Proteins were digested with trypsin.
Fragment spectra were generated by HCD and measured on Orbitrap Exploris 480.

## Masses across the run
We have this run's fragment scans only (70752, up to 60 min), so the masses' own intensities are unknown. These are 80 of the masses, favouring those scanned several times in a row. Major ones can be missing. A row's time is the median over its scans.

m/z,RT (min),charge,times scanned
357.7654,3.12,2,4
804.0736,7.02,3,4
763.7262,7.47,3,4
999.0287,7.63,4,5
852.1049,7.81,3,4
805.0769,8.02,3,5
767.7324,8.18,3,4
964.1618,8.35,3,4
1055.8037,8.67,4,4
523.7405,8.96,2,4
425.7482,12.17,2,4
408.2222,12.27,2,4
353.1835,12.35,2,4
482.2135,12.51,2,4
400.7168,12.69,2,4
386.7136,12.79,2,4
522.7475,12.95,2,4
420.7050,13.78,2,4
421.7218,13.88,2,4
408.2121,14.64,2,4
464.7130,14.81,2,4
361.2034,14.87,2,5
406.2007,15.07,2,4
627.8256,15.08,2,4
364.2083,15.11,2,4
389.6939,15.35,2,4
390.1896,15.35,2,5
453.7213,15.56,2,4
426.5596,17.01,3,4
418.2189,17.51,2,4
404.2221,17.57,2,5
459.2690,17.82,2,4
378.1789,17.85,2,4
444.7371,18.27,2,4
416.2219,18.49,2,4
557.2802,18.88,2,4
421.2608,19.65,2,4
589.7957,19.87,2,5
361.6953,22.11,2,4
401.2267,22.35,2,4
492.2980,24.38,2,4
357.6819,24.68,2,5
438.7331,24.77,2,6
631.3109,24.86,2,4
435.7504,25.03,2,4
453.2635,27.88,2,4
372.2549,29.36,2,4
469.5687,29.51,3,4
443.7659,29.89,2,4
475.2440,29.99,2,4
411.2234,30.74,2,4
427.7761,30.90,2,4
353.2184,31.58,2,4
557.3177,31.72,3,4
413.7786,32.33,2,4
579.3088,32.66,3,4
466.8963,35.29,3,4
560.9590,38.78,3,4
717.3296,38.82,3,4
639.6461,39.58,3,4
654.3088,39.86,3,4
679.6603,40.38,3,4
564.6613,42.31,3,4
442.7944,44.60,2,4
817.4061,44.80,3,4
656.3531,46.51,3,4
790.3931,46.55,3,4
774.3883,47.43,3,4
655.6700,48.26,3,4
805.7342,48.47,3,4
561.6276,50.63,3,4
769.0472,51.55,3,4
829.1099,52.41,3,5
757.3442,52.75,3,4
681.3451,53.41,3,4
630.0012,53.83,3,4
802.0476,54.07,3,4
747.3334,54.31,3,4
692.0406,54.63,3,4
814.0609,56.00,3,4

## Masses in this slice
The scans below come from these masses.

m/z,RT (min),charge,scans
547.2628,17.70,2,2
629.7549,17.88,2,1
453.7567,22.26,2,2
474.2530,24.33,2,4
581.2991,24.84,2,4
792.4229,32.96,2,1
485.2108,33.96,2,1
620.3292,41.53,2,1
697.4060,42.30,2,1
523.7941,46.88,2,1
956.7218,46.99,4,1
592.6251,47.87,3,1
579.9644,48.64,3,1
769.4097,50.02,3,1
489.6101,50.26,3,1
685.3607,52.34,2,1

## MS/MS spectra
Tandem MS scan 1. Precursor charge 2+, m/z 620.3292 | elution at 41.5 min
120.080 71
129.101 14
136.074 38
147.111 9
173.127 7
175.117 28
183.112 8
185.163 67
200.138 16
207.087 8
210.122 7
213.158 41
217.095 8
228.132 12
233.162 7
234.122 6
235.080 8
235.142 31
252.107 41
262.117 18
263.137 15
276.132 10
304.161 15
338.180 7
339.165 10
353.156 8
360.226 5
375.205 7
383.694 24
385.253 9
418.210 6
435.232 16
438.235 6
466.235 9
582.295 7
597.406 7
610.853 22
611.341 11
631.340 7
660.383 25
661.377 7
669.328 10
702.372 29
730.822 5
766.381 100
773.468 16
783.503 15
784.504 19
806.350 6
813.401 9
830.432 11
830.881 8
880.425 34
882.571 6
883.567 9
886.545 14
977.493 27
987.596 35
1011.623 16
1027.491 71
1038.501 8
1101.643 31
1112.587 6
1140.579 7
Leading candidate: VIFNPSFPYR - secure
Assignments:
120.080 71 imm. F
129.101 14 ?
136.074 38 imm. Y
147.111 9 ?
173.127 7 ?
175.117 28 y1
183.112 8 ?
185.163 67 a2
200.138 16 ?
207.087 8 ?
210.122 7 ?
213.158 41 b2
217.095 8 ?
228.132 12 ?
233.162 7 ?
234.122 6 internal FN-CO
235.080 8 ?
235.142 31 ?
252.107 41 ?
262.117 18 internal FN
263.137 15 ?
276.132 10 ?
304.161 15 ?
338.180 7 y2
339.165 10 ?
353.156 8 ?
360.226 5 b3
375.205 7 ?
383.694 24 y6^2
385.253 9 ?
418.210 6 y3-NH3
435.232 16 y3
438.235 6 ?
466.235 9 ?
582.295 7 y4
597.406 7 ?
610.853 22 ?
611.341 11 ?
631.340 7 ?
660.383 25 ?
661.377 7 ?
669.328 10 y5
702.372 29 ?
730.822 5 ?
766.381 100 y6
773.468 16 ?
783.503 15 ?
784.504 19 ?
806.350 6 ?
813.401 9 ?
830.432 11 ?
830.881 8 ?
880.425 34 y7
882.571 6 ?
883.567 9 ?
886.545 14 ?
977.493 27 ?
987.596 35 ?
1011.623 16 ?
1027.491 71 y8
1038.501 8 ?
1101.643 31 ?
1112.587 6 ?
1140.579 7 y9
Another precursor seems to contribute: HNTLIGAMLLR, 2+, precursor 619.86. Ions: b2 252.11, b3 353.16, b4 466.24, y6 660.38, y7 773.47, y8 886.55, y9 987.60

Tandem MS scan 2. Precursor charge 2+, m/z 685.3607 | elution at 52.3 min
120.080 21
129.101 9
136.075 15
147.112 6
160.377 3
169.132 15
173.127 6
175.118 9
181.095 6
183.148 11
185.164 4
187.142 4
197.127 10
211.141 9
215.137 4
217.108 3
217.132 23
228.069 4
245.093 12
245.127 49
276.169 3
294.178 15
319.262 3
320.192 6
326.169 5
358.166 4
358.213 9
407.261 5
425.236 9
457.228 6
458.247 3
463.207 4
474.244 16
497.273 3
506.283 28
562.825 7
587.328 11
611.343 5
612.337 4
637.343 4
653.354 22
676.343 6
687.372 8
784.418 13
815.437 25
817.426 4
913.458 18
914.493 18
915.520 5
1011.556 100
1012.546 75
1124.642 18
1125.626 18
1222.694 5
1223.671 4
Leading candidate: M(+15.99)PIVEFTELFK - secure
Assignments:
120.080 21 imm. F
129.101 9 y1-H2O
136.075 15 ?
147.112 6 y1
160.377 3 ?
169.132 15 ?
173.127 6 ?
175.118 9 ?
181.095 6 b2-CH4SO
183.148 11 ?
185.164 4 ?
187.142 4 ?
197.127 10 ?
211.141 9 ?
215.137 4 ?
217.108 3 ?
217.132 23 ?
228.069 4 ?
245.093 12 b2
245.127 49 ?
276.169 3 y2-H2O
294.178 15 y2
319.262 3 ?
320.192 6 ?
326.169 5 ?
358.166 4 ?
358.213 9 ?
407.261 5 y3
425.236 9 ?
457.228 6 y7^2
458.247 3 ?
463.207 4 ?
474.244 16 ?
497.273 3 ?
506.283 28 ?
562.825 7 ?
587.328 11 ?
611.343 5 ?
612.337 4 ?
637.343 4 y5
653.354 22 prec-CH4SO^2
676.343 6 prec-H2O^2
687.372 8 ?
784.418 13 y6
815.437 25 ?
817.426 4 ?
913.458 18 y7
914.493 18 ?
915.520 5 ?
1011.556 100 ?
1012.546 75 y8
1124.642 18 ?
1125.626 18 y9
1222.694 5 ?
1223.671 4 ?
Another precursor seems to contribute: FPLPVEVIPMAR, 2+, precursor 684.89. Ions: y1 175.12, b2 245.13, y4 474.24, y5 587.33, y7 815.44, y9 1011.56, y10 1124.64

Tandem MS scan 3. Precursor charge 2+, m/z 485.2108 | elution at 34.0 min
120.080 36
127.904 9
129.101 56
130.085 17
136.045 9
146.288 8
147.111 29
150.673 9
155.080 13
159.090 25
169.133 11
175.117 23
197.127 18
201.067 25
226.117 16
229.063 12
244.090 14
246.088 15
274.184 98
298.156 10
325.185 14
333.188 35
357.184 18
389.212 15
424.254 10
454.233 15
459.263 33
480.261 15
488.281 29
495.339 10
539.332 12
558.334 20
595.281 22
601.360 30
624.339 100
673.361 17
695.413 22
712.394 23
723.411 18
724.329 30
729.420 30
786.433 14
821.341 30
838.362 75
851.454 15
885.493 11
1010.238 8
Leading candidate: MNEDFWK - secure
Assignments:
120.080 36 imm. F
127.904 9 ?
129.101 56 y1-H2O
130.085 17 y1-NH3
136.045 9 ?
146.288 8 ?
147.111 29 y1
150.673 9 ?
155.080 13 ?
159.090 25 imm. W
169.133 11 ?
175.117 23 ?
197.127 18 ?
201.067 25 ?
226.117 16 ?
229.063 12 b2-NH3
244.090 14 ?
246.088 15 b2
274.184 98 ?
298.156 10 ?
325.185 14 ?
333.188 35 y2
357.184 18 ?
389.212 15 ?
424.254 10 ?
454.233 15 ?
459.263 33 ?
480.261 15 y3
488.281 29 ?
495.339 10 ?
539.332 12 ?
558.334 20 ?
595.281 22 y4
601.360 30 ?
624.339 100 ?
673.361 17 ?
695.413 22 ?
712.394 23 ?
723.411 18 ?
724.329 30 y5
729.420 30 ?
786.433 14 ?
821.341 30 y6-NH3
838.362 75 y6
851.454 15 ?
885.493 11 ?
1010.238 8 ?

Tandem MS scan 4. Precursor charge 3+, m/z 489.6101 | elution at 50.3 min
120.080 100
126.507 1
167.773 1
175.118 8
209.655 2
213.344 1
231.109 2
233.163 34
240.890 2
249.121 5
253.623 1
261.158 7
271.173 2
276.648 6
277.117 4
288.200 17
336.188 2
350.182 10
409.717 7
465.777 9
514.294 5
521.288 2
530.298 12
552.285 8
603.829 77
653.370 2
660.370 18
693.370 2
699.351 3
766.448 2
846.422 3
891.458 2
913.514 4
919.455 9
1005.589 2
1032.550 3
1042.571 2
Leading candidate: FLFEFIRPEIR - secure
Assignments:
120.080 100 imm. F
126.507 1 ?
167.773 1 ?
175.118 8 y1
209.655 2 ?
213.344 1 ?
231.109 2 ?
233.163 34 a2
240.890 2 ?
249.121 5 internal FE-CO
253.623 1 ?
261.158 7 b2
271.173 2 y2-NH3
276.648 6 ?
277.117 4 internal FE
288.200 17 y2
336.188 2 ?
350.182 10 ?
409.717 7 ?
465.777 9 y7^2
514.294 5 y4
521.288 2 y8-H2O^2
530.298 12 y8^2
552.285 8 ?
603.829 77 y9^2
653.370 2 y5-NH3
660.370 18 y10^2
693.370 2 ?
699.351 3 ?
766.448 2 y6-NH3
846.422 3 ?
891.458 2 ?
913.514 4 y7-NH3
919.455 9 ?
1005.589 2 ?
1032.550 3 b8-H2O
1042.571 2 y8-NH3

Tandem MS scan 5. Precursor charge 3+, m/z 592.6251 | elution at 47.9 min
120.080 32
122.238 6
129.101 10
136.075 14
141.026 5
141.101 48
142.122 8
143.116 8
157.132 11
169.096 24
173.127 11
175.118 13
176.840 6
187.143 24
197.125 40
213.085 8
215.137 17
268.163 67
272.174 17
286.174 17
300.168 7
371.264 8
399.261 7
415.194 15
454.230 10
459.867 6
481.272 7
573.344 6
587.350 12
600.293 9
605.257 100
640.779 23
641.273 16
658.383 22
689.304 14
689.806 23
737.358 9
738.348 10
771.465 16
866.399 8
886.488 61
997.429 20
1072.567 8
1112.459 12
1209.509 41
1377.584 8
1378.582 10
Leading candidate: LTALPAPDMEHFMFR - secure
Assignments:
120.080 32 imm. F
122.238 6 ?
129.101 10 ?
136.075 14 ?
141.026 5 ?
141.101 48 internal PA-CO
142.122 8 ?
143.116 8 ?
157.132 11 ?
169.096 24 internal PA
173.127 11 ?
175.118 13 y1
176.840 6 ?
187.143 24 a2
197.125 40 b2-H2O
213.085 8 internal PD
215.137 17 b2
268.163 67 b3-H2O
272.174 17 ?
286.174 17 b3
300.168 7 ?
371.264 8 a4
399.261 7 b4
415.194 15 ?
454.230 10 ?
459.867 6 ?
481.272 7 ?
573.344 6 ?
587.350 12 ?
600.293 9 y4
605.257 100 y9^2
640.779 23 y10^2
641.273 16 ?
658.383 22 ?
689.304 14 y11^2
689.806 23 y11^2 isotope
737.358 9 y5
738.348 10 ?
771.465 16 ?
866.399 8 y6
886.488 61 ?
997.429 20 y7
1072.567 8 ?
1112.459 12 y8
1209.509 41 y9
1377.584 8 y11
1378.582 10 y11 isotope

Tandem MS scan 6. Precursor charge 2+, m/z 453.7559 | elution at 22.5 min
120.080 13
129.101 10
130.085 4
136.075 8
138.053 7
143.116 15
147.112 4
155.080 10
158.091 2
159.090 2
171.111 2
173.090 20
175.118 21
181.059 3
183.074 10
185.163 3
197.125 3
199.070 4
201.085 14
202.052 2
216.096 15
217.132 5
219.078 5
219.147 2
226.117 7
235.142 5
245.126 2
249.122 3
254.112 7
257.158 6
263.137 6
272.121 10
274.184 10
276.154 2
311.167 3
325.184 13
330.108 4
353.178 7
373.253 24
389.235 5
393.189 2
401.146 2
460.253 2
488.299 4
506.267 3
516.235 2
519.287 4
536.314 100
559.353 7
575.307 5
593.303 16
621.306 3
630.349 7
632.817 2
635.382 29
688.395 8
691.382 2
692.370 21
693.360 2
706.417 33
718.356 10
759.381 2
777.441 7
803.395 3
Leading candidate: EAAVYVVR - secure
Assignments:
120.080 13 ?
129.101 10 ?
130.085 4 ?
136.075 8 imm. Y
138.053 7 ?
143.116 15 internal AV-CO
147.112 4 ?
155.080 10 ?
158.091 2 y1-NH3
159.090 2 ?
171.111 2 internal AV
173.090 20 a2
175.118 21 y1
181.059 3 ?
183.074 10 b2-H2O
185.163 3 ?
197.125 3 ?
199.070 4 ?
201.085 14 b2
202.052 2 ?
216.096 15 ?
217.132 5 ?
219.078 5 ?
219.147 2 ?
226.117 7 ?
235.142 5 internal VY-CO
245.126 2 ?
249.122 3 ?
254.112 7 b3-H2O
257.158 6 y2-NH3
263.137 6 internal VY
272.121 10 b3
274.184 10 y2
276.154 2 ?
311.167 3 ?
325.184 13 ?
330.108 4 ?
353.178 7 b4-H2O
373.253 24 y3
389.235 5 y7^2
393.189 2 ?
401.146 2 ?
460.253 2 ?
488.299 4 ?
506.267 3 ?
516.235 2 b5-H2O
519.287 4 y4-NH3
536.314 100 y4
559.353 7 ?
575.307 5 ?
593.303 16 ?
621.306 3 ?
630.349 7 ?
632.817 2 ?
635.382 29 y5
688.395 8 ?
691.382 2 ?
692.370 21 ?
693.360 2 ?
706.417 33 y6
718.356 10 ?
759.381 2 ?
777.441 7 ?
803.395 3 ?

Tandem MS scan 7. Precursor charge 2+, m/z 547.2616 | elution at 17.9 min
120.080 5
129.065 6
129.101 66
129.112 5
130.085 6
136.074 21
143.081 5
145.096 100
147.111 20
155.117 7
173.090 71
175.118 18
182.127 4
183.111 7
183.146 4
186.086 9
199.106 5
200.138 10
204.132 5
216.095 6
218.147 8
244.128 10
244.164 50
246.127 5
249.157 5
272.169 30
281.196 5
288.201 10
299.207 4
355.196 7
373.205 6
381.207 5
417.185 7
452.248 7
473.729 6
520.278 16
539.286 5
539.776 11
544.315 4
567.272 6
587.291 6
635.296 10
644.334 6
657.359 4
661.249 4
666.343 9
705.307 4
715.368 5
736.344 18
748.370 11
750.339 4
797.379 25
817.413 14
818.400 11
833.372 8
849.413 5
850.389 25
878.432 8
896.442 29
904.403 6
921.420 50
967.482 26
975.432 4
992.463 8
Leading candidate: TAANTDFEPK - secure
Assignments:
120.080 5 imm. F
129.065 6 ?
129.101 66 y1-H2O
129.112 5 ?
130.085 6 y1-NH3
136.074 21 ?
143.081 5 internal AA
145.096 100 a2
147.111 20 y1
155.117 7 ?
173.090 71 b2
175.118 18 ?
182.127 4 ?
183.111 7 ?
183.146 4 ?
186.086 9 internal AN
199.106 5 ?
200.138 10 ?
204.132 5 ?
216.095 6 internal NT
218.147 8 ?
244.128 10 b3
244.164 50 y2
246.127 5 ?
249.157 5 ?
272.169 30 ?
281.196 5 ?
288.201 10 ?
299.207 4 ?
355.196 7 y3-H2O
373.205 6 y3
381.207 5 ?
417.185 7 y7-NH3^2
452.248 7 ?
473.729 6 ?
520.278 16 y4
539.286 5 ?
539.776 11 ?
544.315 4 ?
567.272 6 ?
587.291 6 ?
635.296 10 y5
644.334 6 ?
657.359 4 ?
661.249 4 ?
666.343 9 ?
705.307 4 ?
715.368 5 ?
736.344 18 y6
748.370 11 ?
750.339 4 ?
797.379 25 ?
817.413 14 ?
818.400 11 ?
833.372 8 y7-NH3
849.413 5 ?
850.389 25 y7
878.432 8 ?
896.442 29 ?
904.403 6 y8-NH3
921.420 50 y8
967.482 26 ?
975.432 4 y9-NH3
992.463 8 y9

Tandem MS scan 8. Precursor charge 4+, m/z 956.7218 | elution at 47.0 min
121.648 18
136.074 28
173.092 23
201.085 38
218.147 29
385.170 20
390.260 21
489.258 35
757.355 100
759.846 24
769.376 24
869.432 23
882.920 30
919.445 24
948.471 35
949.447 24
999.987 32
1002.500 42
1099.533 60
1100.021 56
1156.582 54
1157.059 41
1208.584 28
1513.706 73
Leading candidate: AETTASGYIQHHLQNLTFGQLPNGGWGFAHSAAE(+14.02)AK - outside chance
Assignments:
121.648 18 ?
136.074 28 imm. Y
173.092 23 a2
201.085 38 b2
218.147 29 y2
385.170 20 b4-H2O
390.260 21 ?
489.258 35 ?
757.355 100 y15^2
759.846 24 ?
769.376 24 b14^2
869.432 23 y17-NH3^2
882.920 30 b16^2
919.445 24 ?
948.471 35 ?
949.447 24 ?
999.987 32 ?
1002.500 42 y10
1099.533 60 b20^2
1100.021 56 ?
1156.582 54 ?
1157.059 41 ?
1208.584 28 y34^3
1513.706 73 y15

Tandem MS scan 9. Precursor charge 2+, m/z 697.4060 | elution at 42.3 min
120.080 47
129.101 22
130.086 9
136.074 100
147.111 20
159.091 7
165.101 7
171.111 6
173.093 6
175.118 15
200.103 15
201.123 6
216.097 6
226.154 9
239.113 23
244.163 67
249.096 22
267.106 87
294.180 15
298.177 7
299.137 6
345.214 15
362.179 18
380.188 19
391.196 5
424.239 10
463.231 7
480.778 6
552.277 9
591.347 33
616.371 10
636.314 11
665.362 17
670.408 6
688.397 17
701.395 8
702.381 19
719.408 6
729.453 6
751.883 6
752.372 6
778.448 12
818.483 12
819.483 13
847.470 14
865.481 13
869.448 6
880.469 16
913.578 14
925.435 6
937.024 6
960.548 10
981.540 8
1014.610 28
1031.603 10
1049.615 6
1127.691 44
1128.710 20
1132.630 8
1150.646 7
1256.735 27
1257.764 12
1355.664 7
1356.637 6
Leading candidate: HEITALLSLATPK - secure
Assignments:
120.080 47 ?
129.101 22 y1-H2O
130.086 9 y1-NH3
136.074 100 ?
147.111 20 y1
159.091 7 ?
165.101 7 ?
171.111 6 ?
173.093 6 internal TA
175.118 15 ?
200.103 15 ?
201.123 6 internal LS
216.097 6 ?
226.154 9 y2-H2O
239.113 23 a2
244.163 67 y2
249.096 22 b2-H2O
267.106 87 b2
294.180 15 ?
298.177 7 ?
299.137 6 ?
345.214 15 y3
362.179 18 b3-H2O
380.188 19 b3
391.196 5 ?
424.239 10 b8-H2O^2
463.231 7 b4-H2O
480.778 6 b9-H2O^2
552.277 9 b5
591.347 33 ?
616.371 10 y6
636.314 11 ?
665.362 17 b6
670.408 6 ?
688.397 17 prec-H2O^2
701.395 8 ?
702.381 19 ?
719.408 6 ?
729.453 6 y7
751.883 6 ?
752.372 6 ?
778.448 12 b7
818.483 12 ?
819.483 13 ?
847.470 14 b8-H2O
865.481 13 b8
869.448 6 ?
880.469 16 ?
913.578 14 y9
925.435 6 ?
937.024 6 ?
960.548 10 b9-H2O
981.540 8 ?
1014.610 28 y10
1031.603 10 b10-H2O
1049.615 6 b10
1127.691 44 y11
1128.710 20 ?
1132.630 8 b11-H2O
1150.646 7 b11
1256.735 27 y12
1257.764 12 ?
1355.664 7 ?
1356.637 6 ?

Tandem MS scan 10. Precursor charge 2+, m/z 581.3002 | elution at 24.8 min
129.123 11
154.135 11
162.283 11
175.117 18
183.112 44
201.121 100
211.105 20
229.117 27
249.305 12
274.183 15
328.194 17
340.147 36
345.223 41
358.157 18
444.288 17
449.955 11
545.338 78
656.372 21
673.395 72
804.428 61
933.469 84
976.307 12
Leading candidate: EVEMQTVAVR - secure
Assignments:
129.123 11 ?
154.135 11 ?
162.283 11 ?
175.117 18 y1
183.112 44 ?
201.121 100 a2
211.105 20 b2-H2O
229.117 27 b2
249.305 12 ?
274.183 15 y2
328.194 17 y3-NH3
340.147 36 b3-H2O
345.223 41 y3
358.157 18 b3
444.288 17 y4
449.955 11 ?
545.338 78 y5
656.372 21 y6-NH3
673.395 72 y6
804.428 61 y7
933.469 84 y8
976.307 12 ?

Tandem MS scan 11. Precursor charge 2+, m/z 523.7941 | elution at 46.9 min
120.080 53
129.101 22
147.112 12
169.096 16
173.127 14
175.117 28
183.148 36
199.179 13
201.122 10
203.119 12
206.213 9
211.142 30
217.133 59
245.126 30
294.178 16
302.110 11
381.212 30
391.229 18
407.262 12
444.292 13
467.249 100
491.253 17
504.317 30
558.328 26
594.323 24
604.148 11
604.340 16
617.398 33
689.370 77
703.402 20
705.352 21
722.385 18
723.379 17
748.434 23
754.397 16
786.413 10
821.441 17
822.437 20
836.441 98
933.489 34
Leading candidate: LPFMNVLGR - secure
Assignments:
120.080 53 imm. F
129.101 22 ?
147.112 12 ?
169.096 16 ?
173.127 14 ?
175.117 28 y1
183.148 36 a2
199.179 13 ?
201.122 10 ?
203.119 12 ?
206.213 9 ?
211.142 30 b2
217.133 59 internal PF-CO
245.126 30 internal PF
294.178 16 ?
302.110 11 ?
381.212 30 ?
391.229 18 ?
407.262 12 ?
444.292 13 y4
467.249 100 y8^2
491.253 17 ?
504.317 30 ?
558.328 26 y5
594.323 24 ?
604.148 11 ?
604.340 16 ?
617.398 33 ?
689.370 77 y6
703.402 20 ?
705.352 21 ?
722.385 18 ?
723.379 17 ?
748.434 23 ?
754.397 16 ?
786.413 10 ?
821.441 17 ?
822.437 20 ?
836.441 98 y7
933.489 34 y8

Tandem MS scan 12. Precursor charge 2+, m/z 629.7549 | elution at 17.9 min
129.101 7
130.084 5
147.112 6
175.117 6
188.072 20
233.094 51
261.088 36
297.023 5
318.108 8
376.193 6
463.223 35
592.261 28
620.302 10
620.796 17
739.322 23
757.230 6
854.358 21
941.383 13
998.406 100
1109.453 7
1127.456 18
Leading candidate: MEGSDFESSGGR - secure
Assignments:
129.101 7 ?
130.084 5 ?
147.112 6 ?
175.117 6 y1
188.072 20 ?
233.094 51 a2
261.088 36 b2
297.023 5 ?
318.108 8 b3
376.193 6 y4
463.223 35 y5
592.261 28 y6
620.302 10 ?
620.796 17 ?
739.322 23 y7
757.230 6 ?
854.358 21 y8
941.383 13 y9
998.406 100 y10
1109.453 7 y11-H2O
1127.456 18 y11

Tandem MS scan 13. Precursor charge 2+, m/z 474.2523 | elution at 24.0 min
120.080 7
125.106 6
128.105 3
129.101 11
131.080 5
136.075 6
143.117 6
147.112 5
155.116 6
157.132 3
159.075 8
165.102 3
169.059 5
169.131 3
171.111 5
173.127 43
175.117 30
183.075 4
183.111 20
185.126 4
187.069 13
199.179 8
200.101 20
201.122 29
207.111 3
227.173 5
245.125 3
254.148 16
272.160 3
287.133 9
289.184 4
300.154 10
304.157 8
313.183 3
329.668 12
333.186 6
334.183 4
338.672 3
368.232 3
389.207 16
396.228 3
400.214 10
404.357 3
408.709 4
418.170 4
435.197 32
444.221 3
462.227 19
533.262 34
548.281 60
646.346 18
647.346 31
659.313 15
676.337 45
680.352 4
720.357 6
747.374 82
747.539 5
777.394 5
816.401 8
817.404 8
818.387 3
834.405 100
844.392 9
Leading candidate: LSAQIMER - secure
Assignments:
120.080 7 ?
125.106 6 ?
128.105 3 ?
129.101 11 ?
131.080 5 internal SA-CO
136.075 6 ?
143.117 6 ?
147.112 5 ?
155.116 6 ?
157.132 3 ?
159.075 8 internal SA
165.102 3 ?
169.059 5 ?
169.131 3 ?
171.111 5 ?
173.127 43 a2
175.117 30 y1
183.075 4 ?
183.111 20 b2-H2O
185.126 4 ?
187.069 13 ?
199.179 8 ?
200.101 20 internal AQ
201.122 29 b2
207.111 3 ?
227.173 5 ?
245.125 3 ?
254.148 16 b3-H2O
272.160 3 b3
287.133 9 y2-NH3
289.184 4 ?
300.154 10 ?
304.157 8 y2
313.183 3 internal AQI
329.668 12 y5-H2O^2
333.186 6 ?
334.183 4 ?
338.672 3 y5^2
368.232 3 ?
389.207 16 ?
396.228 3 ?
400.214 10 b4
404.357 3 ?
408.709 4 ?
418.170 4 y3-NH3
435.197 32 y3
444.221 3 internal AQIM
462.227 19 ?
533.262 34 ?
548.281 60 y4
646.346 18 ?
647.346 31 ?
659.313 15 y5-NH3
676.337 45 y5
680.352 4 ?
720.357 6 ?
747.374 82 y6
747.539 5 ?
777.394 5 ?
816.401 8 y7-H2O
817.404 8 ?
818.387 3 ?
834.405 100 y7
844.392 9 ?
Another precursor seems to contribute: EGILAEASR, 2+, precursor 473.25. Ions: b2 187.07, b3 300.15, y3 333.19, y4 462.23, y5 533.26, y6 646.35

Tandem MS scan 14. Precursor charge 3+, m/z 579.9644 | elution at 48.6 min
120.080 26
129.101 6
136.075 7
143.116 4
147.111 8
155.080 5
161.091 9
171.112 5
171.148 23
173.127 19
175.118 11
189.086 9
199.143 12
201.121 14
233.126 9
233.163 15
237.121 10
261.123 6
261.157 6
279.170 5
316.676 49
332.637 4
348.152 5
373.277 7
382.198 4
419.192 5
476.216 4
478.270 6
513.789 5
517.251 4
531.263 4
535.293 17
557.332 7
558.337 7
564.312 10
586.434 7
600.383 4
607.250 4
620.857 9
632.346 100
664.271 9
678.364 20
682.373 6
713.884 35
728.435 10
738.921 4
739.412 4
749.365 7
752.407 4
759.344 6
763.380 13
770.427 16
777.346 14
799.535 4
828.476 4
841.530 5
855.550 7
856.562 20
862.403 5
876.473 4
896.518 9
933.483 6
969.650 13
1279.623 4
Leading candidate: VVPYSAGMGLMPGGVFR - secure
Assignments:
120.080 26 imm. F
129.101 6 ?
136.075 7 imm. Y
143.116 4 internal GL-CO
147.111 8 ?
155.080 5 internal PG
161.091 9 ?
171.112 5 internal GL
171.148 23 a2
173.127 19 ?
175.118 11 y1
189.086 9 ?
199.143 12 b2
201.121 14 ?
233.126 9 internal PY-CO
233.163 15 ?
237.121 10 ?
261.123 6 internal PY
261.157 6 ?
279.170 5 ?
316.676 49 y6^2
332.637 4 ?
348.152 5 internal PYS
373.277 7 ?
382.198 4 y7^2
419.192 5 internal PYSA
476.216 4 ?
478.270 6 y4
513.789 5 ?
517.251 4 ?
531.263 4 ?
535.293 17 y5
557.332 7 ?
558.337 7 ?
564.312 10 ?
586.434 7 ?
600.383 4 ?
607.250 4 internal PYSAGM
620.857 9 ?
632.346 100 y6
664.271 9 ?
678.364 20 ?
682.373 6 ?
713.884 35 ?
728.435 10 ?
738.921 4 ?
739.412 4 ?
749.365 7 ?
752.407 4 ?
759.344 6 ?
763.380 13 y7
770.427 16 ?
777.346 14 ?
799.535 4 ?
828.476 4 ?
841.530 5 ?
855.550 7 ?
856.562 20 ?
862.403 5 b9
876.473 4 y8
896.518 9 ?
933.483 6 y9
969.650 13 ?
1279.623 4 y13

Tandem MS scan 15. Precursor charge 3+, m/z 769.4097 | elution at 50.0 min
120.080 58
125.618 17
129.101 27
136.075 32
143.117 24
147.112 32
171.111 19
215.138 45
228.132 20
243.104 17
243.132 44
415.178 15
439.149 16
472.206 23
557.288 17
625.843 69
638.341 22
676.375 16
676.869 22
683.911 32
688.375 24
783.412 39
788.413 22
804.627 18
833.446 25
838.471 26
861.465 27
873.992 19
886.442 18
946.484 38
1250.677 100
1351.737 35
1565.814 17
Leading candidate: IEGDGIGVDVTPAMIHVVDAAVK - probable
Assignments:
120.080 58 ?
125.618 17 ?
129.101 27 y1-H2O
136.075 32 ?
143.117 24 internal GI-CO
147.112 32 y1
171.111 19 internal GI
215.138 45 a2
228.132 20 internal GIG
243.104 17 ?
243.132 44 b2
415.178 15 b4
439.149 16 ?
472.206 23 b5
557.288 17 ?
625.843 69 y12^2
638.341 22 ?
676.375 16 y13^2
676.869 22 ?
683.911 32 ?
688.375 24 ?
783.412 39 y15^2
788.413 22 ?
804.627 18 ?
833.446 25 ?
838.471 26 y8
861.465 27 y17^2
873.992 19 ?
886.442 18 ?
946.484 38 ?
1250.677 100 y12
1351.737 35 y13
1565.814 17 y15

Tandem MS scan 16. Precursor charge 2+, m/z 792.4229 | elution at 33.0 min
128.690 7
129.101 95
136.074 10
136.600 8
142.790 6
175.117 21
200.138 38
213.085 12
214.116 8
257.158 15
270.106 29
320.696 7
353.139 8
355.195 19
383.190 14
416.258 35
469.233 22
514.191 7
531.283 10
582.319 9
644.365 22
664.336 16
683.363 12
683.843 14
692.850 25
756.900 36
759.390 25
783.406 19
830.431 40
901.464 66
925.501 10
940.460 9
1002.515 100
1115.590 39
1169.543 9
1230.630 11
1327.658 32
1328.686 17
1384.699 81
Leading candidate: KQPDLTAADLDAAVR - secure
Assignments:
128.690 7 ?
129.101 95 ?
136.074 10 ?
136.600 8 ?
142.790 6 ?
175.117 21 y1
200.138 38 ?
213.085 12 internal PD
214.116 8 ?
257.158 15 b2
270.106 29 ?
320.696 7 ?
353.139 8 ?
355.195 19 ?
383.190 14 ?
416.258 35 y4
469.233 22 b4
514.191 7 ?
531.283 10 y5
582.319 9 b5
644.365 22 y6
664.336 16 y13^2
683.363 12 b6
683.843 14 ?
692.850 25 ?
756.900 36 ?
759.390 25 y7
783.406 19 prec-H2O^2
830.431 40 y8
901.464 66 y9
925.501 10 ?
940.460 9 b9
1002.515 100 y10
1115.590 39 y11
1169.543 9 ?
1230.630 11 y12
1327.658 32 y13
1328.686 17 ?
1384.699 81 ?

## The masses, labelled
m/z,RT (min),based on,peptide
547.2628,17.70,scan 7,TAANTDFEPK
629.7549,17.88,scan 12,MEGSDFESSGGR
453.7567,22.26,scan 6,EAAVYVVR
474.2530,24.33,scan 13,LSAQIMER
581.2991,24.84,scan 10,EVEMQTVAVR
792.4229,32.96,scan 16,KQPDLTAADLDAAVR
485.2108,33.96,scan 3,MNEDFWK
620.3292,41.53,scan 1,VIFNPSFPYR
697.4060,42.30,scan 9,HEITALLSLATPK
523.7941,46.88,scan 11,LPFMNVLGR
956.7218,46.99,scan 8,AETTASGYIQHHLQNLTFGQLPNGGWGFAHSAAE(+14.02)AK (only a guess)
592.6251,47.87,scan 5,LTALPAPDMEHFMFR
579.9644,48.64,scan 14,VVPYSAGMGLMPGGVFR
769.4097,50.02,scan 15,IEGDGIGVDVTPAMIHVVDAAVK
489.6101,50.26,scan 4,FLFEFIRPEIR
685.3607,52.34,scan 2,M(+15.99)PIVEFTELFK